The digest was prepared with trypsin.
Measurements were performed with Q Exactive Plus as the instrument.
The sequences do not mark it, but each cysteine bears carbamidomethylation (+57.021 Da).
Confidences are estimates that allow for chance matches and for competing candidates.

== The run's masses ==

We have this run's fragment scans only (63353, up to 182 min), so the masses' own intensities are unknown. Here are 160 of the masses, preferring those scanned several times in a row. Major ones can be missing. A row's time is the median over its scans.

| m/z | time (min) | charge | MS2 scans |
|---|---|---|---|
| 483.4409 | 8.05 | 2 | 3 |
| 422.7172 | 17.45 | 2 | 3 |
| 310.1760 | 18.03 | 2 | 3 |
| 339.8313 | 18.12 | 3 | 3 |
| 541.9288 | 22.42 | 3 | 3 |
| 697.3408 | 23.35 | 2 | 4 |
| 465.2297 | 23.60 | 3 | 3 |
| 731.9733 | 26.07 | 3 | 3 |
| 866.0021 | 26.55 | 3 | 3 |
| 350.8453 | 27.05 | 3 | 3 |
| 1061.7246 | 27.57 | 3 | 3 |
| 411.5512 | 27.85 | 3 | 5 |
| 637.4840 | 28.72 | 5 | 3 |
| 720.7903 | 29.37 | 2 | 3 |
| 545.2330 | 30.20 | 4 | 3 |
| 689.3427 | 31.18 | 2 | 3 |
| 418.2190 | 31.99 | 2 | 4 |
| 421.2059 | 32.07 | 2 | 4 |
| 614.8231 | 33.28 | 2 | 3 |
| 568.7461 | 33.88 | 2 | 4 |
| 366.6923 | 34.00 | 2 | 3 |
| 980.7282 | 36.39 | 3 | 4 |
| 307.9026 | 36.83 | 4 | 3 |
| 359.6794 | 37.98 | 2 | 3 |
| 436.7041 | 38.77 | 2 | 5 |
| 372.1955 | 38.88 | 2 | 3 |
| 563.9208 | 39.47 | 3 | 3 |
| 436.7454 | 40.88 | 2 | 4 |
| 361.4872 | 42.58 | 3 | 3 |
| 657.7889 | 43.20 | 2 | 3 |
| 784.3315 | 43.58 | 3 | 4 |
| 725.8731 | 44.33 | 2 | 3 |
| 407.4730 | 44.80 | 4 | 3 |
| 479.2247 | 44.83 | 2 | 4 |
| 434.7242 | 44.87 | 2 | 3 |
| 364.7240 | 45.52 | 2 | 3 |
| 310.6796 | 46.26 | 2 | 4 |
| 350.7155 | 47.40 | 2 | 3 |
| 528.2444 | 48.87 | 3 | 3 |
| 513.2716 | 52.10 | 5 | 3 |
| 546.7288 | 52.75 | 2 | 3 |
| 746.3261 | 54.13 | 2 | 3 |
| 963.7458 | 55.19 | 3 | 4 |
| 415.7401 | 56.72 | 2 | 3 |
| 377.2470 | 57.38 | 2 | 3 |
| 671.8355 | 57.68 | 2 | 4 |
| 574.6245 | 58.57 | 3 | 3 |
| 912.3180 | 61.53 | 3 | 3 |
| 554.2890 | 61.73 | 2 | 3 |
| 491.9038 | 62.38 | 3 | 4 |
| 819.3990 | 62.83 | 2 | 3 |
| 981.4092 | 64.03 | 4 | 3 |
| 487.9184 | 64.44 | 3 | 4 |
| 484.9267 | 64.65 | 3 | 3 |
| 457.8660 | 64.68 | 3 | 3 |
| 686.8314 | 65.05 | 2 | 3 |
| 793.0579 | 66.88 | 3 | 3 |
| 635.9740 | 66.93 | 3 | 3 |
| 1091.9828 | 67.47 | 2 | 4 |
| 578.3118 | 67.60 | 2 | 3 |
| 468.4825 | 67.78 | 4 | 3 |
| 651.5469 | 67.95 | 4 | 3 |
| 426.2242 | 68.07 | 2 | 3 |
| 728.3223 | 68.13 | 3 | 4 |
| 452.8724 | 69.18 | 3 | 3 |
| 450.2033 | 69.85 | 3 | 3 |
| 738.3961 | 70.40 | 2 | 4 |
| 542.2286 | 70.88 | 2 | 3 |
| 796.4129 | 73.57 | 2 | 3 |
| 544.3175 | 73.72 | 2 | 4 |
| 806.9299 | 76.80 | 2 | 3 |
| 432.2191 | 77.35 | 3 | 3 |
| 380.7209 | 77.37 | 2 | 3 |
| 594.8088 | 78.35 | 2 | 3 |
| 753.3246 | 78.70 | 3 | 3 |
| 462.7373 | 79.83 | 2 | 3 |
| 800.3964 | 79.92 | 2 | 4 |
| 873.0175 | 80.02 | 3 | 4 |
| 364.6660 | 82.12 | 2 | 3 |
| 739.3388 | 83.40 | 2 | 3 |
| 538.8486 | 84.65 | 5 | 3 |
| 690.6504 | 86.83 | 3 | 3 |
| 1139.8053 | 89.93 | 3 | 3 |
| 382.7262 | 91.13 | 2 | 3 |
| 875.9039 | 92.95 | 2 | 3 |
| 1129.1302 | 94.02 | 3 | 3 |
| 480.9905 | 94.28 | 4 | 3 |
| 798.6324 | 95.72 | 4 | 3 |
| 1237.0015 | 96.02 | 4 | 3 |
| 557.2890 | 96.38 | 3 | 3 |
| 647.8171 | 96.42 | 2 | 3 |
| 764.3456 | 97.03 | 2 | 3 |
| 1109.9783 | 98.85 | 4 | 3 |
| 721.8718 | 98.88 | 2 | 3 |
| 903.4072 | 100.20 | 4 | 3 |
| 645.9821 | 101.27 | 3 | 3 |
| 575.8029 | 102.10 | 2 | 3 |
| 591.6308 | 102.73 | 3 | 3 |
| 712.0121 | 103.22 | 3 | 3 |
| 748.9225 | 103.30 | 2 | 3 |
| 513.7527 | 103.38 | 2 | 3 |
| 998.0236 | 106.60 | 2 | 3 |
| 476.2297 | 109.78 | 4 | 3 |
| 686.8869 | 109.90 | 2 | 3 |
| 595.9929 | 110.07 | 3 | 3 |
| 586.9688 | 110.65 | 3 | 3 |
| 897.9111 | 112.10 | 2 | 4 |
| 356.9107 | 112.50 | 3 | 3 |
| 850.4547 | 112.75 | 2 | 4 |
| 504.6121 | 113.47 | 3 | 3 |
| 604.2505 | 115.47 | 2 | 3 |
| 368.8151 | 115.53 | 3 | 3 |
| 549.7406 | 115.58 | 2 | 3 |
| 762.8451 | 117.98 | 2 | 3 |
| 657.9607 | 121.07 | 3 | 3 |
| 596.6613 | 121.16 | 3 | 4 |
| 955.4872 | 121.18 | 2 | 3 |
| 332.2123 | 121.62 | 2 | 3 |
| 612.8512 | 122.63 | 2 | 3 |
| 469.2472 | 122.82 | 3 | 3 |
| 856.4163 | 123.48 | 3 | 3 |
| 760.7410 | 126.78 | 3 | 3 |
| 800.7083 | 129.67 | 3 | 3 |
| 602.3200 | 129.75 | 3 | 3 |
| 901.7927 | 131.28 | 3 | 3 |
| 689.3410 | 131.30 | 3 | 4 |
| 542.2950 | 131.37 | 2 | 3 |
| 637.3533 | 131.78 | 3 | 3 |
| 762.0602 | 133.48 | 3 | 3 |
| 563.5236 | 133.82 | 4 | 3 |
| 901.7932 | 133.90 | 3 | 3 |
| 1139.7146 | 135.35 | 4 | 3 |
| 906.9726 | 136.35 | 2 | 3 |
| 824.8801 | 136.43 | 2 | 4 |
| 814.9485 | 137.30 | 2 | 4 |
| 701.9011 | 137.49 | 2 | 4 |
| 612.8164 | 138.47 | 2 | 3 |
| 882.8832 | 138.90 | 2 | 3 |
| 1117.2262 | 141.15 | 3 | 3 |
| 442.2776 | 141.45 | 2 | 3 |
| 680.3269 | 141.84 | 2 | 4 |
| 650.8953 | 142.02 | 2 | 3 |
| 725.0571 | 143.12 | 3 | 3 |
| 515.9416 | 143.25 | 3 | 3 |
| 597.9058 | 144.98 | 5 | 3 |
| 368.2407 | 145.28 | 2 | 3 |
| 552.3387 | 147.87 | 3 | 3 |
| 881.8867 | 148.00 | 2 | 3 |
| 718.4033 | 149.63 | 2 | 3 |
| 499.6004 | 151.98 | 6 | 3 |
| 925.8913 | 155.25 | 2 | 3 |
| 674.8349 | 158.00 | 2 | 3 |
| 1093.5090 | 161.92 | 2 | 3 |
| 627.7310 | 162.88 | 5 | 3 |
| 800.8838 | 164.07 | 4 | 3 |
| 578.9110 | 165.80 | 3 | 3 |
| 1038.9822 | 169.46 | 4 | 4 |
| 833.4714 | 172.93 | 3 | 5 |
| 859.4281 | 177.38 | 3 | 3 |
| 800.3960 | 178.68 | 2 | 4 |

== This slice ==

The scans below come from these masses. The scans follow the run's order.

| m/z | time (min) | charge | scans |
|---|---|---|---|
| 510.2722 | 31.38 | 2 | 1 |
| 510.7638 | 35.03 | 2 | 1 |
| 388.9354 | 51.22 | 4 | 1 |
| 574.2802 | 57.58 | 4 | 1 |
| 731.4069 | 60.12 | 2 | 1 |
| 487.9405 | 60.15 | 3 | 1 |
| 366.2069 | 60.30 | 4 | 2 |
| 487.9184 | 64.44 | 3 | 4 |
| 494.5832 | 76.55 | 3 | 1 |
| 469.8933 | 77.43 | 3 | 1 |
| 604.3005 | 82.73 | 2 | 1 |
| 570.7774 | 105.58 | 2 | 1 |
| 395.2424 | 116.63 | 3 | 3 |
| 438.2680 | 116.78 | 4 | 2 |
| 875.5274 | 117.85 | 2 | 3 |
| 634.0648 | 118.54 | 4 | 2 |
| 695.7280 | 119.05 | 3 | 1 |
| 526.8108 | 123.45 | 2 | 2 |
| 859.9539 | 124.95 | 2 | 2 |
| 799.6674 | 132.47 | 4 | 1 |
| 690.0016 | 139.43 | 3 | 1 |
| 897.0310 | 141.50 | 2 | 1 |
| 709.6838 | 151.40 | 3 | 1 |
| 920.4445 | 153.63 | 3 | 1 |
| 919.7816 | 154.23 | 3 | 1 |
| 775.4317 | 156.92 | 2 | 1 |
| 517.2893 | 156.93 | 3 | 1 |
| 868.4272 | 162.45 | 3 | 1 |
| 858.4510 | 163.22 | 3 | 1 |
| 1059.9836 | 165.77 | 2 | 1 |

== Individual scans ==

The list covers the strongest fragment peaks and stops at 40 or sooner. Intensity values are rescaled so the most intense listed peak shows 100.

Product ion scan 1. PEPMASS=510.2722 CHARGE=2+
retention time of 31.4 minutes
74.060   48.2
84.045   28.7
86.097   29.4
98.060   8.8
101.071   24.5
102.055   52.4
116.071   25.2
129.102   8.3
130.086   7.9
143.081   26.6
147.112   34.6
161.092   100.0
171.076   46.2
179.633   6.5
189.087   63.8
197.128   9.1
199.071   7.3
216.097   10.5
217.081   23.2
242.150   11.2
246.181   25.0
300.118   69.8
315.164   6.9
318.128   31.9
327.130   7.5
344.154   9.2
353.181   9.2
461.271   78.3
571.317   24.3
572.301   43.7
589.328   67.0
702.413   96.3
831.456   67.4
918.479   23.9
What each peak is: 147.112 -> y1+ +K; 246.181 -> y2+ +V; 461.271 -> y4+ +SQ; 589.328 -> y5+ +Q; 702.413 -> y6+ +I; 831.456 -> y7+ +E; 918.479 -> y8+ +S; 189.087 -> b2+ +TS; 318.128 -> b3+ +E; 129.102 -> y1-H2O+; 130.086 -> y1-NH3+; 571.317 -> y5-H2O+; 572.301 -> y5-NH3+; 171.076 -> b2-H2O+; 300.118 -> b3-H2O+; 74.060 -> a1+; 161.092 -> a2+; 199.071 -> SE-H2O internal; 216.097 -> QS internal; 217.081 -> SE internal; 242.150 -> IQ internal; 315.164 -> SQV internal; 344.154 -> QSQ internal; 84.045 -> immonium E-H2O; 86.097 -> immonium L/I; 101.071 -> immonium Q; 102.055 -> immonium E
Sequence: TSEIQSQVK
Confidence: very strong
Alternatives: none found

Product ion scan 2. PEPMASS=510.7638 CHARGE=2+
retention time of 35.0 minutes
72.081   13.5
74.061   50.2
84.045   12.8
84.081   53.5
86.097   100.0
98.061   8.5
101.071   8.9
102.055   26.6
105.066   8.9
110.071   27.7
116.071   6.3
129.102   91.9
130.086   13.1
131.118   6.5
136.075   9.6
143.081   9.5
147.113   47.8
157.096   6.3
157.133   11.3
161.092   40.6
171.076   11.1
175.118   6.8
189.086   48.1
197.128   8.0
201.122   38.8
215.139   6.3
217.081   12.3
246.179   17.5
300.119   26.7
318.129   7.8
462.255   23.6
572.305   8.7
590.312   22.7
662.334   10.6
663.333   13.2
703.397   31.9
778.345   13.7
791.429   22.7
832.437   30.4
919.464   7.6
Relative to scan 1, the neutral mass is about 0.98 Da heavier. The peaks in common include that scan's b2+, b3+, y1+ and y2+. Moved by the same mass: that scan's y4+ to 462.255, y5+ to 590.312, y6+ to 703.397, y7+ to 832.437, y8+ to 919.464.
What each peak is: 147.113 -> y1+ +K; 246.179 -> y2+ +V; 462.255 -> y4+ +SQ(+0.98); 590.312 -> y5+ +Q; 703.397 -> y6+ +I; 832.437 -> y7+ +E; 919.464 -> y8+ +S; 189.086 -> b2+ +TS; 318.129 -> b3+ +E; 129.102 -> y1-H2O+; 130.086 -> y1-NH3+; 572.305 -> y5-H2O+; 171.076 -> b2-H2O+; 300.119 -> b3-H2O+; 74.061 -> a1+; 161.092 -> a2+; 217.081 -> SE internal; 72.081 -> immonium V; 84.045 -> immonium E-H2O; 84.081 -> immonium K-NH3; 86.097 -> immonium L/I; 101.071 -> immonium Q; 102.055 -> immonium E
Sequence: TSEIQSQ(+0.98)VK
Confidence: strong
Alternatives: none found

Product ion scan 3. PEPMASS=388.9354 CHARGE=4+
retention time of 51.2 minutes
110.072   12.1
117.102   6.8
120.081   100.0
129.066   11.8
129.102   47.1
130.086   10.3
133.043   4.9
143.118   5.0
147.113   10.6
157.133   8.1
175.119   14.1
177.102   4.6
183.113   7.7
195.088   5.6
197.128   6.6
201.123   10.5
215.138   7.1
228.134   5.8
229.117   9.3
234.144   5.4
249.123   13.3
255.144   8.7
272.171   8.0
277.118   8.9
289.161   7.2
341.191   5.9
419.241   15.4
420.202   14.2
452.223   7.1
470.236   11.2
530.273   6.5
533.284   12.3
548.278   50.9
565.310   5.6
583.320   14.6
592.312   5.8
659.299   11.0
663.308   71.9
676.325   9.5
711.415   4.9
What each peak is: 147.113 -> y1+ +K; 341.191 -> y3+ +GH; 470.236 -> y4+ +E; 583.320 -> y5+ +I; 711.415 -> y6+ +K; 277.118 -> b2+ +FE; 129.102 -> y1-H2O+; 130.086 -> y1-NH3+; 452.223 -> y4-H2O+; 565.310 -> y5-H2O+; 249.123 -> a2+; 110.072 -> immonium H; 120.081 -> immonium F; 133.043 -> immonium C(cam)
Sequence: FECNSGFKIEGHK
Confidence: very strong
Alternatives: none found

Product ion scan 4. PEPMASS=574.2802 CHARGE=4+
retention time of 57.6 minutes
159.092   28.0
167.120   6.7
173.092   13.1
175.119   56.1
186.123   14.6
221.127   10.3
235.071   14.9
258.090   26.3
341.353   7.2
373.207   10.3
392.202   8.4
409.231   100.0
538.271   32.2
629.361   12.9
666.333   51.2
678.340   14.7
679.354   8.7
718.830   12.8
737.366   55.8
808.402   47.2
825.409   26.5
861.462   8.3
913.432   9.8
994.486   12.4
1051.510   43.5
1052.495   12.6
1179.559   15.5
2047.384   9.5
What each peak is: 175.119 -> y1+ +R; 409.231 -> y3+ +PH; 538.271 -> y4+ +E; 666.333 -> y5+ +Q; 737.366 -> y6+ +A; 808.402 -> y7+ +A; 994.486 -> y8+ +W; 1051.510 -> y9+ +G; 1179.559 -> y10+ +Q; 718.830 -> y12++ +PC; 186.123 -> b2+ +GK; 629.361 -> b7+; 392.202 -> y3-NH3+; 173.092 -> TA internal; 258.090 -> PC internal; 373.207 -> TAVT internal; 159.092 -> immonium W
Sequence: GKTAVTAAGTPCQGWAAQEPHR
Confidence: very strong
Alternatives: none found

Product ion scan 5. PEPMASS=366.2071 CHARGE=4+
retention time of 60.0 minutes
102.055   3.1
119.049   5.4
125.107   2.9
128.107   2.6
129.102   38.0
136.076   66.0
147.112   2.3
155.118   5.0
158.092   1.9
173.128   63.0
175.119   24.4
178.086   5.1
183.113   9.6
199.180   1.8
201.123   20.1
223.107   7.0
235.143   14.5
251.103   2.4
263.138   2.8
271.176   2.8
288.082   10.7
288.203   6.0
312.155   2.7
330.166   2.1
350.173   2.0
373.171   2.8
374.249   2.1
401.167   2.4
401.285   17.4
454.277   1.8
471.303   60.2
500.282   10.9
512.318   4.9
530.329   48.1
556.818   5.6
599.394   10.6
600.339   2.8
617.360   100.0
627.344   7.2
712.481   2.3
What each peak is: 175.119 -> y1+ +R; 374.249 -> y3+ +AK; 471.303 -> y4+ +P; 599.394 -> y5+ +K; 712.481 -> y6+ +L; 500.282 -> y9++ +GDD; 556.818 -> y10++ +L; 600.339 -> y11++ +S; 263.138 -> b2+ +VY; 350.173 -> b3+ +S; 158.092 -> y1-NH3+; 454.277 -> y4-NH3+; 235.143 -> a2+; 288.082 -> GDD internal; 373.171 -> SLGD internal; 401.167 -> LGDD internal; 136.076 -> immonium Y
Sequence: VYSLGDDLKPAKR
Confidence: very strong
Alternatives: none found

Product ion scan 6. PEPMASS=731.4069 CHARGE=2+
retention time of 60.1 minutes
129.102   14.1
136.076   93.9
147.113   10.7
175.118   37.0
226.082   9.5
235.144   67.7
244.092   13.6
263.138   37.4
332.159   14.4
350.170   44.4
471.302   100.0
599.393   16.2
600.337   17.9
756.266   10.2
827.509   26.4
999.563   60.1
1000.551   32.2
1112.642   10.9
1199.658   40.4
Same neutral mass as scan 5, at another charge and at about the same time. The peaks in common include scan 5's b2+, b3+, y1+, y4+, y5+ and y11++.
What each peak is: 175.118 -> y1+ +R; 471.302 -> y4+ +PAK; 599.393 -> y5+ +K; 827.509 -> y7+ +DL; 999.563 -> y9+ +GD; 1112.642 -> y10+ +L; 1199.658 -> y11+ +S; 600.337 -> y11++; 263.138 -> b2+ +VY; 350.170 -> b3+ +S; 332.159 -> b3-H2O+; 235.144 -> a2+; 136.076 -> immonium Y
Sequence: VYSLGDDLKPAKR
Confidence: very strong
Alternatives: none found

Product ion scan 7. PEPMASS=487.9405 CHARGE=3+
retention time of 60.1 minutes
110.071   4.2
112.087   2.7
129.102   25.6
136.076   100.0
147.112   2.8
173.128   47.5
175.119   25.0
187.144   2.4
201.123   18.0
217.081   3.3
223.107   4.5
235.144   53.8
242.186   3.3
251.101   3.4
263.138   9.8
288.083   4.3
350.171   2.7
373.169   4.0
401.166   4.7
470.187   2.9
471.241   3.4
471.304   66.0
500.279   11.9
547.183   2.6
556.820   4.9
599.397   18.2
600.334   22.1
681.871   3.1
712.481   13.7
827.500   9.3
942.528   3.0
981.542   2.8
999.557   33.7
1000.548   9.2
The same neutral mass as scan 5, at another charge and at about the same time. Recurring here: that scan's b3+, y1+, y4+, y5+, y6+, y9++, y10++ and y11++.
What each peak is: 175.119 -> y1+ +R; 471.304 -> y4+ +PAK; 599.397 -> y5+ +K; 712.481 -> y6+ +L; 827.500 -> y7+ +D; 942.528 -> y8+ +D; 999.557 -> y9+ +G; 500.279 -> y9++; 556.820 -> y10++ +L; 600.334 -> y11++ +S; 681.871 -> y12++ +Y; 263.138 -> b2+ +VY; 350.171 -> b3+ +S; 981.542 -> y9-H2O+; 235.144 -> a2+; 173.128 -> SL-CO internal; 201.123 -> SL internal; 223.107 -> YS-CO internal; 242.186 -> LK internal; 251.101 -> YS internal; 288.083 -> GDD internal; 373.169 -> SLGD internal; 401.166 -> LGDD internal; 112.087 -> immonium R-NH3; 136.076 -> immonium Y
Sequence: VYSLGDDLKPAKR
Confidence: very strong
Alternatives: none found

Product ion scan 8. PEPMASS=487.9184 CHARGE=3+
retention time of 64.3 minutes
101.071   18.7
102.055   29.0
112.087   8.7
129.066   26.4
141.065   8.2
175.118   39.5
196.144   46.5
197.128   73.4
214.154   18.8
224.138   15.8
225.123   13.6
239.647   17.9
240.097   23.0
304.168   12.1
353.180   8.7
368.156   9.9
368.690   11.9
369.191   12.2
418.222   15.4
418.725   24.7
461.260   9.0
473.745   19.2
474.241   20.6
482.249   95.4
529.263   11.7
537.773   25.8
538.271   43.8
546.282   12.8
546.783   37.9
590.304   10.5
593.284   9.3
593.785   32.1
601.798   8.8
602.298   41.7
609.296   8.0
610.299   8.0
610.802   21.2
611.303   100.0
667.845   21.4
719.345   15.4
What each peak is: 175.118 -> y1+ +R; 239.647 -> y3++ +FR; 304.168 -> y4++ +E; 368.690 -> y5++ +E; 418.222 -> y6++ +V; 482.249 -> y7++ +Q; 546.282 -> y8++ +Q; 610.802 -> y9++ +E; 461.260 -> y3-NH3+; 590.304 -> y4-NH3+; 719.345 -> y5-NH3+; 537.773 -> y8-NH3++; 601.798 -> y9-H2O++; 224.138 -> b2-H2O+; 225.123 -> b2-NH3+; 353.180 -> b3-H2O+; 609.296 -> b5-H2O+; 101.071 -> a1+; 214.154 -> a2+; 102.055 -> immonium E; 112.087 -> immonium R-NH3
Sequence: QLEQQVEEFRR
Confidence: very strong
Alternatives: none found

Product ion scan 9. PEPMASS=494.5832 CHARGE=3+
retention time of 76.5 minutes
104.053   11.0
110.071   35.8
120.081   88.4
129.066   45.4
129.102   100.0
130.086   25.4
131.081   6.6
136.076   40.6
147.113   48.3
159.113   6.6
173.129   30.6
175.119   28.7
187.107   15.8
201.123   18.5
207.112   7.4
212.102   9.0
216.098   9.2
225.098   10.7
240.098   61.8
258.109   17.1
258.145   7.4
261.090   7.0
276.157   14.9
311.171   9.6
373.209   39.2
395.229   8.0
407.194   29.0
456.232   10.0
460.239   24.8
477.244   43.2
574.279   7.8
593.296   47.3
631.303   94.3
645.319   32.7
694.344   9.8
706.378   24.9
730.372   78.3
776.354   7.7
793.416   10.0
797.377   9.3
What each peak is: 147.113 -> y1+ +K; 276.157 -> y2+ +E; 407.194 -> y3+ +M; 593.296 -> y5+ +SV; 706.378 -> y6+ +L; 645.319 -> b6+; 776.354 -> b7+ +M; 129.102 -> y1-H2O+; 130.086 -> y1-NH3+; 258.145 -> y2-H2O+; 104.053 -> immonium M
Sequence: VKSSQDMLSVMEK
Confidence: very strong
Alternatives: none found

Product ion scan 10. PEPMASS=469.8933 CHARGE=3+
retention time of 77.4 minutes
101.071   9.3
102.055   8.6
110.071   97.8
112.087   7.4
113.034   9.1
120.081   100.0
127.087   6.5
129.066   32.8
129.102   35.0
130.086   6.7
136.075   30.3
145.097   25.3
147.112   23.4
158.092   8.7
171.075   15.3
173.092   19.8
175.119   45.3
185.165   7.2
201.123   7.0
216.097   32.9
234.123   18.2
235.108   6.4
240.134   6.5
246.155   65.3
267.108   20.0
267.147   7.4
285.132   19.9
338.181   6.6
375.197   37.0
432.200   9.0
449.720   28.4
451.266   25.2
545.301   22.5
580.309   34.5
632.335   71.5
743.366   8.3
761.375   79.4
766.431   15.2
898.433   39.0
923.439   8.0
What each peak is: 175.119 -> y1+ +R; 246.155 -> y2+ +A; 375.197 -> y3+ +E; 545.301 -> y5+ +GL; 632.335 -> y6+ +S; 761.375 -> y7+ +E; 898.433 -> y8+ +H; 449.720 -> y8++; 216.097 -> b2+ +TN; 158.092 -> y1-NH3+; 743.366 -> y7-H2O+; 267.108 -> HE internal; 285.132 -> FH internal; 432.200 -> FFH internal; 102.055 -> immonium E; 110.071 -> immonium H; 112.087 -> immonium R-NH3; 120.081 -> immonium F
Sequence: TNFFHESGLEAR
Confidence: very strong
Alternatives: none found

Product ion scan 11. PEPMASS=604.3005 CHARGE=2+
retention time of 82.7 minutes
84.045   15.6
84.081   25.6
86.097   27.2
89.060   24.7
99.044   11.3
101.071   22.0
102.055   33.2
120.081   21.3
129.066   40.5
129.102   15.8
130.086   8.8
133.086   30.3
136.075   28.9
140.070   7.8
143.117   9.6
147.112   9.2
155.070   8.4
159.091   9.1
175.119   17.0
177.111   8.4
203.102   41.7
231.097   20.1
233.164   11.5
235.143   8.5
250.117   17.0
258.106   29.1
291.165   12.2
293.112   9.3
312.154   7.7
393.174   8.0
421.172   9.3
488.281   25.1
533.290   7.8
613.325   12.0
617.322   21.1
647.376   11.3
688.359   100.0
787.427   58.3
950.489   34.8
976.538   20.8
What each peak is: 175.119 -> y1+ +R; 488.281 -> y4+ +ALE; 617.322 -> y5+ +E; 688.359 -> y6+ +A; 787.427 -> y7+ +V; 950.489 -> y8+ +Y; 129.066 -> b2+ +GA; 258.106 -> b3+ +E; 421.172 -> b4+ +Y; 101.071 -> a2+; 393.174 -> a4+; 293.112 -> EY internal; 84.045 -> immonium E-H2O; 86.097 -> immonium L/I; 102.055 -> immonium E; 136.075 -> immonium Y
Sequence: GAEYVAEALER
Confidence: very strong
Alternatives: none found

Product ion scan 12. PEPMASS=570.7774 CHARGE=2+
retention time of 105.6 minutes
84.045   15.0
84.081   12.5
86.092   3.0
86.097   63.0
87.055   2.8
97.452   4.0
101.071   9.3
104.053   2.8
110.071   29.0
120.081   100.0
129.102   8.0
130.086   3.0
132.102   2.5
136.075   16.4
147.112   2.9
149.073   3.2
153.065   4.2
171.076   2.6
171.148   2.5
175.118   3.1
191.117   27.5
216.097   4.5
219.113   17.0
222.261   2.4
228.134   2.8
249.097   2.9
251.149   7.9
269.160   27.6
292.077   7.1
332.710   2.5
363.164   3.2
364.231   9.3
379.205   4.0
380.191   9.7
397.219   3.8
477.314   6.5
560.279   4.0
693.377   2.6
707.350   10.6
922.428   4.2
What each peak is: 132.102 -> y1+ +L; 269.160 -> y2+ +H; 397.219 -> y3+ +Q; 560.279 -> y4+ +Y; 707.350 -> y5+ +F; 219.113 -> b2+ +FA; 251.149 -> y2-H2O+; 379.205 -> y3-H2O+; 380.191 -> y3-NH3+; 191.117 -> a2+; 216.097 -> TN internal; 363.164 -> TNF internal; 84.045 -> immonium Q-NH3; 86.097 -> immonium L/I; 87.055 -> immonium N; 101.071 -> immonium Q; 110.071 -> immonium H; 120.081 -> immonium F; 136.075 -> immonium Y
Sequence: FATNFYQHL
Confidence: very strong
Alternatives: none found

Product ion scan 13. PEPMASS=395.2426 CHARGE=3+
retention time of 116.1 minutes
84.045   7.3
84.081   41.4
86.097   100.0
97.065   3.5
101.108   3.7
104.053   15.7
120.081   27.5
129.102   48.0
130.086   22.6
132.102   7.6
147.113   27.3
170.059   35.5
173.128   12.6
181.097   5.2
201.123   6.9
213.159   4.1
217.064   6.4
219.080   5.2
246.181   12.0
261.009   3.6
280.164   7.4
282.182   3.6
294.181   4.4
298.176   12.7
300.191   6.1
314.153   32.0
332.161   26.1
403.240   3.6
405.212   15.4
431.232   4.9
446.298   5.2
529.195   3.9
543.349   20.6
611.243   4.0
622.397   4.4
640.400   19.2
What each peak is: 147.113 -> y1+ +K; 246.181 -> y2+ +V; 173.128 -> y3++ +V; 446.298 -> y4+ +T; 543.349 -> y5+ +P; 640.400 -> y6+ +P; 219.080 -> b2+ +MS; 332.161 -> b3+ +L; 431.232 -> b4+ +V; 129.102 -> y1-H2O+; 130.086 -> y1-NH3+; 622.397 -> y6-H2O+; 314.153 -> b3-H2O+; 201.123 -> SL internal; 213.159 -> LV internal; 280.164 -> PTV-H2O internal; 282.182 -> SLV-H2O internal; 298.176 -> PTV internal; 300.191 -> SLV internal; 84.081 -> immonium K-NH3; 86.097 -> immonium L/I; 101.108 -> immonium K; 104.053 -> immonium M
Sequence: MSLVLPPTVVK
Confidence: very strong
Alternatives: none found

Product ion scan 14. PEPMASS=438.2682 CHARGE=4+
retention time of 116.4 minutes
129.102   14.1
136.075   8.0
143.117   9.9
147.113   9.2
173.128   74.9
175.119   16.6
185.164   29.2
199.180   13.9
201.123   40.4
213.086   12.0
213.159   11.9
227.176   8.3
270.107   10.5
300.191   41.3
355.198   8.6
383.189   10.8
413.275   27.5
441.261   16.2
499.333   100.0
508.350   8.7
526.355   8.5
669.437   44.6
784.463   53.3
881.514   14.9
What each peak is: 175.119 -> y1+ +R; 499.333 -> y4+ +PVK; 669.437 -> y6+ +GI; 784.463 -> y7+ +D; 881.514 -> y8+ +P; 441.261 -> y8++; 201.123 -> b2+ +TV; 300.191 -> b3+ +V; 413.275 -> b4+ +I; 526.355 -> b5+ +L; 508.350 -> b5-H2O+; 173.128 -> a2+; 185.164 -> VI-CO internal; 199.180 -> IL-CO internal; 213.086 -> PD internal; 213.159 -> VI internal; 227.176 -> IL internal; 270.107 -> PDG internal; 383.189 -> PDGI internal
Sequence: TVVILIETPDGIPVKR
Confidence: very strong
Alternatives: none found

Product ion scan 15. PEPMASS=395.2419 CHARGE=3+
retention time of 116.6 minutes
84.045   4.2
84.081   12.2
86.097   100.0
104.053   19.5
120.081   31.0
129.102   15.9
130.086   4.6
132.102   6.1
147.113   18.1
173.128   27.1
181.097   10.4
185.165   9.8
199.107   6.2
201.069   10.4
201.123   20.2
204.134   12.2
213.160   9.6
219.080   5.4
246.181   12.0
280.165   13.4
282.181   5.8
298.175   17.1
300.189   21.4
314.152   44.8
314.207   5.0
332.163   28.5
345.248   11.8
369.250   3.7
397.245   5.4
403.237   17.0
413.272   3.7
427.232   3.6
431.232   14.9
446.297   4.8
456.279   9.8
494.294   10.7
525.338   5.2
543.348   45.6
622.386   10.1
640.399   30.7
Same precursor as scan 13. Recurring here: scan 13's b3+, b4+, y1+, y2+, y3++, y4+, y5+ and y6+.
What each peak is: 147.113 -> y1+ +K; 246.181 -> y2+ +V; 345.248 -> y3+ +V; 173.128 -> y3++; 446.297 -> y4+ +T; 543.348 -> y5+ +P; 640.399 -> y6+ +P; 219.080 -> b2+ +MS; 332.163 -> b3+ +L; 431.232 -> b4+ +V; 129.102 -> y1-H2O+; 130.086 -> y1-NH3+; 525.338 -> y5-H2O+; 622.386 -> y6-H2O+; 201.069 -> b2-H2O+; 314.152 -> b3-H2O+; 403.237 -> a4+; 181.097 -> PT-H2O internal; 185.165 -> LV-CO internal; 199.107 -> PT internal; 201.123 -> SL internal; 213.160 -> LV internal; 280.165 -> PTV-H2O internal; 282.181 -> SLV-H2O internal; 298.175 -> PTV internal; 300.189 -> SLV internal; 397.245 -> PTVV internal; 413.272 -> SLVL internal; 494.294 -> PPTVV internal; 84.081 -> immonium K-NH3; 86.097 -> immonium L/I; 104.053 -> immonium M
Sequence: MSLVLPPTVVK
Confidence: very strong
Alternatives: none found

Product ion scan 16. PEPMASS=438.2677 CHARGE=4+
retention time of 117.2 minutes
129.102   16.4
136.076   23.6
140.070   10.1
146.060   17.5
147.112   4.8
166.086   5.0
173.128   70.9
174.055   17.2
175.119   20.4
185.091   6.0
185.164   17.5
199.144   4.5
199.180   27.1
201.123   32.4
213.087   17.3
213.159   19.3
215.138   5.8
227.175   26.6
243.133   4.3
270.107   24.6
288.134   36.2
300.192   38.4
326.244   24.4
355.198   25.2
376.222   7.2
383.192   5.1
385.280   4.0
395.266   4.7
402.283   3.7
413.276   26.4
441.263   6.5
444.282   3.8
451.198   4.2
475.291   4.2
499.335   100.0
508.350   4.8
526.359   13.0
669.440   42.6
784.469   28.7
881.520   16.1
Same precursor as scan 14. Shared peaks include scan 14's b4+, b5+, y1+, y4+, y6+, y7+, y8+ and y8++.
What each peak is: 175.119 -> y1+ +R; 402.283 -> y3+ +VK; 499.335 -> y4+ +P; 669.440 -> y6+ +GI; 784.469 -> y7+ +D; 881.520 -> y8+ +P; 441.263 -> y8++; 201.123 -> b2+ +TV; 300.192 -> b3+ +V; 413.276 -> b4+ +I; 526.359 -> b5+ +L; 395.266 -> b4-H2O+; 508.350 -> b5-H2O+; 173.128 -> a2+; 385.280 -> a4+; 185.091 -> PD-CO internal; 185.164 -> VI-CO internal; 199.144 -> VV internal; 199.180 -> IL-CO internal; 213.087 -> PD internal; 213.159 -> VI internal; 215.138 -> IE-CO internal; 227.175 -> IL internal; 243.133 -> IE internal; 270.107 -> PDG internal; 326.244 -> VIL internal; 383.192 -> PDGI internal
Sequence: TVVILIETPDGIPVKR
Confidence: very strong
Alternatives: none found

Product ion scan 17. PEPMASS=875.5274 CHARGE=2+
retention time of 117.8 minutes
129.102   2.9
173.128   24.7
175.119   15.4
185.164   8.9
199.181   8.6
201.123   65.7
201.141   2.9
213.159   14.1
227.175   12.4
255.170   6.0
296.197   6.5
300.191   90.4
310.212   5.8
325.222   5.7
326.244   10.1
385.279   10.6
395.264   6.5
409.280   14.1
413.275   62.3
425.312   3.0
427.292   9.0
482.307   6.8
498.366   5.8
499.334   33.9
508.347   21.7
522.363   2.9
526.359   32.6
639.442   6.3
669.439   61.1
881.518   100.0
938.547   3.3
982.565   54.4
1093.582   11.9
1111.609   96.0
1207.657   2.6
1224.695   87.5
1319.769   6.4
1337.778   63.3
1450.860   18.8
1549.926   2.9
Same neutral mass as scan 16, in a different charge state. The peaks in common include that scan's b2+, b3+, b4+, b5+, y1+, y4+, y6+ and y8+.
What each peak is: 175.119 -> y1+ +R; 499.334 -> y4+ +PVK; 669.439 -> y6+ +GI; 881.518 -> y8+ +PD; 982.565 -> y9+ +T; 1111.609 -> y10+ +E; 1224.695 -> y11+ +I; 1337.778 -> y12+ +L; 1450.860 -> y13+ +I; 1549.926 -> y14+ +V; 201.123 -> b2+ +TV; 300.191 -> b3+ +V; 413.275 -> b4+ +I; 526.359 -> b5+ +L; 639.442 -> b6+ +I; 482.307 -> y4-NH3+; 1207.657 -> y11-NH3+; 1319.769 -> y12-H2O+; 395.264 -> b4-H2O+; 508.347 -> b5-H2O+; 173.128 -> a2+; 385.279 -> a4+; 498.366 -> a5+; 185.164 -> VI-CO internal; 199.181 -> IL-CO internal; 213.159 -> VI internal; 227.175 -> IL internal; 310.212 -> IPV internal; 325.222 -> PVK internal; 326.244 -> VIL internal; 425.312 -> VVIL internal
Sequence: TVVILIETPDGIPVKR
Confidence: very strong
Alternatives: none found

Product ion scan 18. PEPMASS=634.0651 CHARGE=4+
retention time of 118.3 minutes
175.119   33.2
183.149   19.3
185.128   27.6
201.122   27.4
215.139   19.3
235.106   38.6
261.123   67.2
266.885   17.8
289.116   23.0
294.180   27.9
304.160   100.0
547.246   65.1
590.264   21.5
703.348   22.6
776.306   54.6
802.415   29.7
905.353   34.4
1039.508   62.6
What each peak is: 175.119 -> y1+ +R; 304.160 -> y2+ +E; 547.246 -> y5+ +AGD; 776.306 -> y7+ +ND; 905.353 -> y8+ +E; 201.122 -> b2+ +SL; 590.264 -> b5+ +DHH; 703.348 -> b6+ +I; 802.415 -> b7+ +V; 215.139 -> LT internal
Sequence: SLDHHIVTPLTAMVIENDAGDER
Confidence: strong
Alternatives: none found

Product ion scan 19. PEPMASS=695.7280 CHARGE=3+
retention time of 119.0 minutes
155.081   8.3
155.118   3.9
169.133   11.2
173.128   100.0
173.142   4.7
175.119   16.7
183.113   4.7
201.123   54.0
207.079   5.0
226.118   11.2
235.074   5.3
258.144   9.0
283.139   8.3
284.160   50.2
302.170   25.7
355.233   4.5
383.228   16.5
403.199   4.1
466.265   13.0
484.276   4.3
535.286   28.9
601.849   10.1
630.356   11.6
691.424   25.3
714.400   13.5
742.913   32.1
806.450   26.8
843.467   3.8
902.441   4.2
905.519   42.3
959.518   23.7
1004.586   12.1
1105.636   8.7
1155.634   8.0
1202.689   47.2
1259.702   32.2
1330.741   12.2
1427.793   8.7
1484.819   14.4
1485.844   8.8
What each peak is: 175.119 -> y1+ +R; 691.424 -> y5+; 806.450 -> y6+ +D; 905.519 -> y7+ +V; 1004.586 -> y8+ +V; 1105.636 -> y9+ +T; 1202.689 -> y10+ +P; 601.849 -> y10++; 1259.702 -> y11+ +G; 630.356 -> y11++; 1330.741 -> y12+ +A; 1427.793 -> y13+ +P; 714.400 -> y13++; 1484.819 -> y14+ +G; 742.913 -> y14++; 201.123 -> b2+ +TV; 302.170 -> b3+ +T; 183.113 -> b2-H2O+; 284.160 -> b3-H2O+; 383.228 -> b4-H2O+; 484.276 -> b5-H2O+; 173.128 -> a2+; 155.081 -> GP internal; 226.118 -> GPA internal; 258.144 -> TVG internal; 283.139 -> GPAG internal
Sequence: TVTVTVGPAGPTVVDFQLKR
Confidence: very strong
Alternatives: none found

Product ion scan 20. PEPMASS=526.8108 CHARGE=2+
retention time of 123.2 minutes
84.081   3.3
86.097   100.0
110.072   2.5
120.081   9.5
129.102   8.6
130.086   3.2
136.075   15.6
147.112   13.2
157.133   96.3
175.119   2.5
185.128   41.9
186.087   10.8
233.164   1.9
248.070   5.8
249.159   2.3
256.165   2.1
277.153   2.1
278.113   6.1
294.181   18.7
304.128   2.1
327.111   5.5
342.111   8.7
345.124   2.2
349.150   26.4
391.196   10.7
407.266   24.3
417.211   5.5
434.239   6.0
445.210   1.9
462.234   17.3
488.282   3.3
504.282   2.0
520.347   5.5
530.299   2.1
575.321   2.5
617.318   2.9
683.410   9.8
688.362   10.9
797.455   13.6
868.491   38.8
What each peak is: 147.112 -> y1+ +K; 294.181 -> y2+ +F; 407.266 -> y3+ +L; 520.347 -> y4+ +I; 683.410 -> y5+ +Y; 797.455 -> y6+ +N; 868.491 -> y7+ +A; 185.128 -> b2+ +AL; 256.165 -> b3+ +A; 129.102 -> y1-H2O+; 130.086 -> y1-NH3+; 277.153 -> y2-NH3+; 157.133 -> a2+; 186.087 -> AN internal; 278.113 -> NY internal; 349.150 -> ANY internal; 391.196 -> NYI internal; 462.234 -> LANY internal; 504.282 -> NYIL internal; 84.081 -> immonium K-NH3; 86.097 -> immonium L/I; 120.081 -> immonium F; 136.075 -> immonium Y
Sequence: ALANYILFK
Confidence: very strong
Alternatives: none found

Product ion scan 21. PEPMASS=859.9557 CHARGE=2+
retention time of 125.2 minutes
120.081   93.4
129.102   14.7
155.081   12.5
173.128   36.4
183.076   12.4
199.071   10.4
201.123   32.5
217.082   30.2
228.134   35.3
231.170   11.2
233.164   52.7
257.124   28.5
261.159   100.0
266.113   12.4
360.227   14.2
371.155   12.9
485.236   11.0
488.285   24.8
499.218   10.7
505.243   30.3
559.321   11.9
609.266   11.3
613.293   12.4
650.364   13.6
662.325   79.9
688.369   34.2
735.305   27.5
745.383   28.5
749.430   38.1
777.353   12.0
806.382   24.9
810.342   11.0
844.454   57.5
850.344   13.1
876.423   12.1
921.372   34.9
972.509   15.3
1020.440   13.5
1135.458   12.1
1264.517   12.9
What each peak is: 231.170 -> y2+ +VL; 261.159 -> b2+ +FL; 360.227 -> b3+ +V; 488.285 -> b4+ +Q; 559.321 -> b5+ +A; 688.369 -> b6+ +E; 745.383 -> b7+ +G; 844.454 -> b8+ +V; 972.509 -> b9+ +Q; 233.164 -> a2+; 173.128 -> TV-CO internal; 199.071 -> SE-H2O internal; 201.123 -> TV internal; 217.082 -> SE internal; 228.134 -> VQ internal; 257.124 -> QQ internal; 120.081 -> immonium F
Sequence: FLVQAEGVQQSEATVL
Confidence: very strong
Alternatives: none found

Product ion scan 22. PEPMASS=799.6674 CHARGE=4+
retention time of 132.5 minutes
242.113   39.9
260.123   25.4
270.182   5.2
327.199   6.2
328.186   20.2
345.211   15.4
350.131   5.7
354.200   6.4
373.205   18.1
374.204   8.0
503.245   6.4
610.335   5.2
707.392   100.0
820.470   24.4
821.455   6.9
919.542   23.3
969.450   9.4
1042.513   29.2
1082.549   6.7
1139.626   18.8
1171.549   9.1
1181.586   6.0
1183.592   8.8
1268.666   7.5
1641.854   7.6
What each peak is: none
Sequence: not identified

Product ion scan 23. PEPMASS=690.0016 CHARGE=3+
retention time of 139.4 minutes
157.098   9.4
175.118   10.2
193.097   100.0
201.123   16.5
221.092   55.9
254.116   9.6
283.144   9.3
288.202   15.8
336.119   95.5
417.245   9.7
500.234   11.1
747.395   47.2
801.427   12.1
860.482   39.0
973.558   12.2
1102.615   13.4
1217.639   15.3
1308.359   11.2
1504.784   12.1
What each peak is: 175.118 -> y1+ +R; 288.202 -> y2+ +I; 417.245 -> y3+ +E; 747.395 -> y6+ +SKD; 860.482 -> y7+ +L; 973.558 -> y8+ +L; 1102.615 -> y9+ +E; 1217.639 -> y10+ +D; 1504.784 -> y13+ +SSL; 801.427 -> y14++ +P; 221.092 -> b2+ +GY; 336.119 -> b3+ +D; 193.097 -> a2+; 201.123 -> SL internal; 500.234 -> PSSLD internal
Sequence: GYDMPSSLDELLSKDEIR
Confidence: very strong
Alternatives: none found

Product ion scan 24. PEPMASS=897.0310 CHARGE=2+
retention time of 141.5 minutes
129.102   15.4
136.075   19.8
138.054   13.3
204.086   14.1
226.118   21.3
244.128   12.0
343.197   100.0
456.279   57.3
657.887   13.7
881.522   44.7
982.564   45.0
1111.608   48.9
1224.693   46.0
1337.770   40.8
What each peak is: 881.522 -> y8+; 982.564 -> y9+ +T; 1111.608 -> y10+ +E; 1224.693 -> y11+ +I; 1337.770 -> y12+ +L; 244.128 -> b2+ +(+43.01)-TV; 343.197 -> b3+ +V; 456.279 -> b4+ +I; 226.118 -> b2-H2O+
Sequence: (+43.01)-TVVILIETPDGIPVKR
Confidence: weak
Alternatives: none found

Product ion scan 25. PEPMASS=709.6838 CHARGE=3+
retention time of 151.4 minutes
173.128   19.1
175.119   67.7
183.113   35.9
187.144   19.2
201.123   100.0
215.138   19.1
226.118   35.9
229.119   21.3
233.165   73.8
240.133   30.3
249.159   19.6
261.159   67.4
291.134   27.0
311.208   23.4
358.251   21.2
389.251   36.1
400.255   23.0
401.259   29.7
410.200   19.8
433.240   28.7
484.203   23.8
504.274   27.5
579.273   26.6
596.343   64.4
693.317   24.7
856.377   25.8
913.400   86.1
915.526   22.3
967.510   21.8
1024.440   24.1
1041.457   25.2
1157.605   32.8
What each peak is: none
Sequence: unidentified

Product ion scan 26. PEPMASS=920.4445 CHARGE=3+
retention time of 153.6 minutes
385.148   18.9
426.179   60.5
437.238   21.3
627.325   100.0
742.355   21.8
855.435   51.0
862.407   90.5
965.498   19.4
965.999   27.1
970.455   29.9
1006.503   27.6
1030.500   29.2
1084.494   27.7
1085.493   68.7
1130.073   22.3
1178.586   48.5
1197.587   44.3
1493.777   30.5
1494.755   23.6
What each peak is: 627.325 -> y5+; 742.355 -> y6+ +D; 855.435 -> y7+ +I; 970.455 -> y8+ +D; 1085.493 -> y9+ +N(+0.98); 1494.755 -> y13+; 965.999 -> y17++; 1130.073 -> y20++ +PAC; 1178.586 -> y21++ +P; 385.148 -> b3-H2O+; 426.179 -> PPAC internal; 437.238 -> PPLE internal
Sequence: DTWPPACPPLEPAKLN(+0.98)DIDGFFTR as its M+1 isotope
Confidence: strong
Alternatives: none found

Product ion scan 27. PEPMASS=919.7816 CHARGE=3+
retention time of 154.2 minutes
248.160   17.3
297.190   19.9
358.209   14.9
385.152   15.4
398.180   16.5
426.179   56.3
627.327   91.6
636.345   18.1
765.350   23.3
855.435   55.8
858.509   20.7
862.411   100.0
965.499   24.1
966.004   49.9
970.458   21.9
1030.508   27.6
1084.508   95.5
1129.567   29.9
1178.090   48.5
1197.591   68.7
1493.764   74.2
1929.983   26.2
What each peak is: 627.327 -> y5+; 855.435 -> y7+ +ID; 970.458 -> y8+ +D; 1084.508 -> y9+ +N; 1197.591 -> y10+ +L; 1493.764 -> y13+ +PAK; 1929.983 -> y17+; 965.499 -> y17++; 1129.567 -> y20++ +PAC; 1178.090 -> y21++ +P; 385.152 -> b3-H2O+; 297.190 -> PAK internal; 426.179 -> PPAC internal; 966.004 -> y17++ iso1
Sequence: DTWPPACPPLEPAKLNDIDGFFTR
Confidence: strong
Alternatives: none found

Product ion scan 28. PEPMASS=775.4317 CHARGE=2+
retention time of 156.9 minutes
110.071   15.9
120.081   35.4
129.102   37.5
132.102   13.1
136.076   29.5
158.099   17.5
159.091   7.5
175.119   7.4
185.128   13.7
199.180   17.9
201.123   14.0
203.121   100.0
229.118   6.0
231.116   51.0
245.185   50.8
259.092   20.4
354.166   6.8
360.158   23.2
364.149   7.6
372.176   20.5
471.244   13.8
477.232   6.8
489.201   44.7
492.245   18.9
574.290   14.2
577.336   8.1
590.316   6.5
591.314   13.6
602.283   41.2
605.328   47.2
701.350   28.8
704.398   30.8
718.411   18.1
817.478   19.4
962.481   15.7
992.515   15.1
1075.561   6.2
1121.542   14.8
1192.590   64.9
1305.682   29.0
What each peak is: 132.102 -> y1+ +L; 245.185 -> y2+ +L; 231.116 -> b2+ +MV; 360.158 -> b3+ +E; 489.201 -> b4+ +E; 602.283 -> b5+ +I; 701.350 -> b6+ +V; 992.515 -> b8+ +KY; 1121.542 -> b9+ +E; 1192.590 -> b10+ +A; 1305.682 -> b11+ +L; 203.121 -> a2+; 574.290 -> a5+; 185.128 -> AL internal; 201.123 -> VE-CO internal; 229.118 -> VE internal; 259.092 -> EE internal; 354.166 -> EEI-H2O internal; 364.149 -> YEA internal; 372.176 -> EEI internal; 471.244 -> VEEI internal; 477.232 -> YEAL internal; 492.245 -> KYEA internal; 136.076 -> immonium Y
Sequence: MVEEIVKYEALLL
Confidence: very strong
Alternatives: none found

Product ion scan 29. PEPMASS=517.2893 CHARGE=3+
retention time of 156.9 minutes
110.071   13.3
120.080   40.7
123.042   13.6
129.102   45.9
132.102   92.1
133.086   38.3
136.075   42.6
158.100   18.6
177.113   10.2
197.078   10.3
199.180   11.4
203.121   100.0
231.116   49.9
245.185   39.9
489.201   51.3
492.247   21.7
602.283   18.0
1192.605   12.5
The same neutral mass as scan 28, at another charge and at about the same time. The peaks in common include that scan's b2+, b4+, b5+, b10+, y1+ and y2+.
What each peak is: 132.102 -> y1+ +L; 245.185 -> y2+ +L; 231.116 -> b2+ +MV; 489.201 -> b4+ +EE; 602.283 -> b5+ +I; 1192.605 -> b10+; 203.121 -> a2+; 492.247 -> KYEA internal; 136.075 -> immonium Y
Sequence: MVEEIVKYEALLL
Confidence: very strong
Alternatives: none found

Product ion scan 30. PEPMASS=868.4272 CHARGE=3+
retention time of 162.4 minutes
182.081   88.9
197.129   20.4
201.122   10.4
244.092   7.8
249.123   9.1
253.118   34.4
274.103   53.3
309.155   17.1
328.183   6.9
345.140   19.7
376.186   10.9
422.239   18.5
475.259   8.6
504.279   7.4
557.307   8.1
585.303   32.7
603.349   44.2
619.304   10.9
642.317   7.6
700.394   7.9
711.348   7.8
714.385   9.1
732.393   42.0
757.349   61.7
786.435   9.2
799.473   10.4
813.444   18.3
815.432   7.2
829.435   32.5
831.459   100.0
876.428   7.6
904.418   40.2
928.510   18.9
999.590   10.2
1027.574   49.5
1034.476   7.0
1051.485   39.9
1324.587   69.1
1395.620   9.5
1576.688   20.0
What each peak is: 182.081 -> y1+ +Y; 253.118 -> y2+ +A; 1576.688 -> y14+; 504.279 -> b4+; 619.304 -> b5+ +D; 732.393 -> b6+ +L; 831.459 -> b7+ +V; 928.510 -> b8+ +P; 1027.574 -> b9+ +V; 714.385 -> b6-H2O+; 813.444 -> b7-H2O+; 201.122 -> a2+; 999.590 -> a9+; 197.129 -> VP internal; 244.092 -> GDA internal; 249.123 -> FT internal; 274.103 -> TGD internal; 309.155 -> PPN internal; 328.183 -> DLV internal; 345.140 -> TGDA internal; 376.186 -> FDL internal; 422.239 -> PPNL internal; 585.303 -> PPNLY internal
Sequence: VEKFDLVPVPPNLYGDFFTGDAY
Confidence: strong
Alternatives: none found

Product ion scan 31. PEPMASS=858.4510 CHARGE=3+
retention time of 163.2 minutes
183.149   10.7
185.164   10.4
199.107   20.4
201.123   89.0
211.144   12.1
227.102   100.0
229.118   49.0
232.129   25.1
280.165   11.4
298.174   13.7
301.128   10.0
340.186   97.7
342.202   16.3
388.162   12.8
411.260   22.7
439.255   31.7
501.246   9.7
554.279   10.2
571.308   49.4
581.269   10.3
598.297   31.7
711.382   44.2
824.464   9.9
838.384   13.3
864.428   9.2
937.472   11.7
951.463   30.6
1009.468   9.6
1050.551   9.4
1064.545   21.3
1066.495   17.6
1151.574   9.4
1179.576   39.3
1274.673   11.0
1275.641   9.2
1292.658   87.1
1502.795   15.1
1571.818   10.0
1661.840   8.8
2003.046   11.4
What each peak is: 232.129 -> y2+ +VN; 571.308 -> y5+ +PEL; 229.118 -> b2+ +DI; 342.202 -> b3+ +L; 1009.468 -> b9+; 1066.495 -> b10+ +G; 1179.576 -> b11+ +I; 1292.658 -> b12+ +L; 1502.795 -> b14+ +PL; 2003.046 -> b18+; 1050.551 -> b19++ +P; 554.279 -> y5-NH3+; 1064.545 -> y19-NH3++; 1275.641 -> b12-NH3+; 1571.818 -> b15-H2O+; 201.123 -> a2+; 1151.574 -> a11+; 183.149 -> LP-CO internal; 199.107 -> PE-CO internal; 211.144 -> LP internal; 227.102 -> PE internal; 280.165 -> PLS-H2O internal; 298.174 -> PLS internal; 301.128 -> WN internal; 340.186 -> IPE internal; 388.162 -> SWN internal; 411.260 -> LPLS internal; 439.255 -> PELV internal; 501.246 -> LSWN internal; 598.297 -> PLSWN internal; 711.382 -> PLSWNI internal
Sequence: DILSSNNQHGILPLSWNIPELVN
Confidence: strong
Alternatives: none found

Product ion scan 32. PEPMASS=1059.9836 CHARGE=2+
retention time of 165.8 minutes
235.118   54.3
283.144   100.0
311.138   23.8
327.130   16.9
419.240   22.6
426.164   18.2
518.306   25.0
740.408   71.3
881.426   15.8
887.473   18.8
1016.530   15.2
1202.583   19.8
What each peak is: 740.408 -> y7+; 887.473 -> y8+ +F; 1202.583 -> y10+ +WE; 311.138 -> b2+ +YF; 426.164 -> b3+ +D; 283.144 -> a2+; 235.118 -> PH internal; 419.240 -> PHLA internal; 518.306 -> PHLAV internal
Sequence: YFDDQTFWEFPHLAVGF
Confidence: strong
Alternatives: none found

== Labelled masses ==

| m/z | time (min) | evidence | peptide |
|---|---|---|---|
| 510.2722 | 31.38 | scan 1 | TSEIQSQVK |
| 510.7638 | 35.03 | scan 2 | TSEIQSQ(+0.98)VK |
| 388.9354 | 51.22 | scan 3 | FECNSGFKIEGHK |
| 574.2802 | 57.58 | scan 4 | GKTAVTAAGTPCQGWAAQEPHR |
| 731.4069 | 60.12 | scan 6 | VYSLGDDLKPAKR |
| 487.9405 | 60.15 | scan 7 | VYSLGDDLKPAKR |
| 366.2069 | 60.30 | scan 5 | VYSLGDDLKPAKR |
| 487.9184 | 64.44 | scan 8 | QLEQQVEEFRR |
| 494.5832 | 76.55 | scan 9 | VKSSQDMLSVMEK |
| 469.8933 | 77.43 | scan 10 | TNFFHESGLEAR |
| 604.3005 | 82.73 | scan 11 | GAEYVAEALER |
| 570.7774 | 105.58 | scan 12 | FATNFYQHL |
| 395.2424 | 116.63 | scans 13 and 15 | MSLVLPPTVVK |
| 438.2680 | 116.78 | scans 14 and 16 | TVVILIETPDGIPVKR |
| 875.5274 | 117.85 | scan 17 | TVVILIETPDGIPVKR |
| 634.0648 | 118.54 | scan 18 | SLDHHIVTPLTAMVIENDAGDER |
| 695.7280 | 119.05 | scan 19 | TVTVTVGPAGPTVVDFQLKR |
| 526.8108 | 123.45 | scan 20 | ALANYILFK |
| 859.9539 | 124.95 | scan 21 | FLVQAEGVQQSEATVL |
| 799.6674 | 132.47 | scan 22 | unknown |
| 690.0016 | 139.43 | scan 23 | GYDMPSSLDELLSKDEIR |
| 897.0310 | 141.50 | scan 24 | (+43.01)-TVVILIETPDGIPVKR (only a guess) |
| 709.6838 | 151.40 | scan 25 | unknown |
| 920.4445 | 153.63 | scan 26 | DTWPPACPPLEPAKLN(+0.98)DIDGFFTR as its M+1 isotope |
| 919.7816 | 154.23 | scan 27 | DTWPPACPPLEPAKLNDIDGFFTR |
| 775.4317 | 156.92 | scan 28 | MVEEIVKYEALLL |
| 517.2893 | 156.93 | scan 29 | MVEEIVKYEALLL |
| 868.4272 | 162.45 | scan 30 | VEKFDLVPVPPNLYGDFFTGDAY |
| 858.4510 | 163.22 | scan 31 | DILSSNNQHGILPLSWNIPELVN |
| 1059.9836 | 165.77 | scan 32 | YFDDQTFWEFPHLAVGF |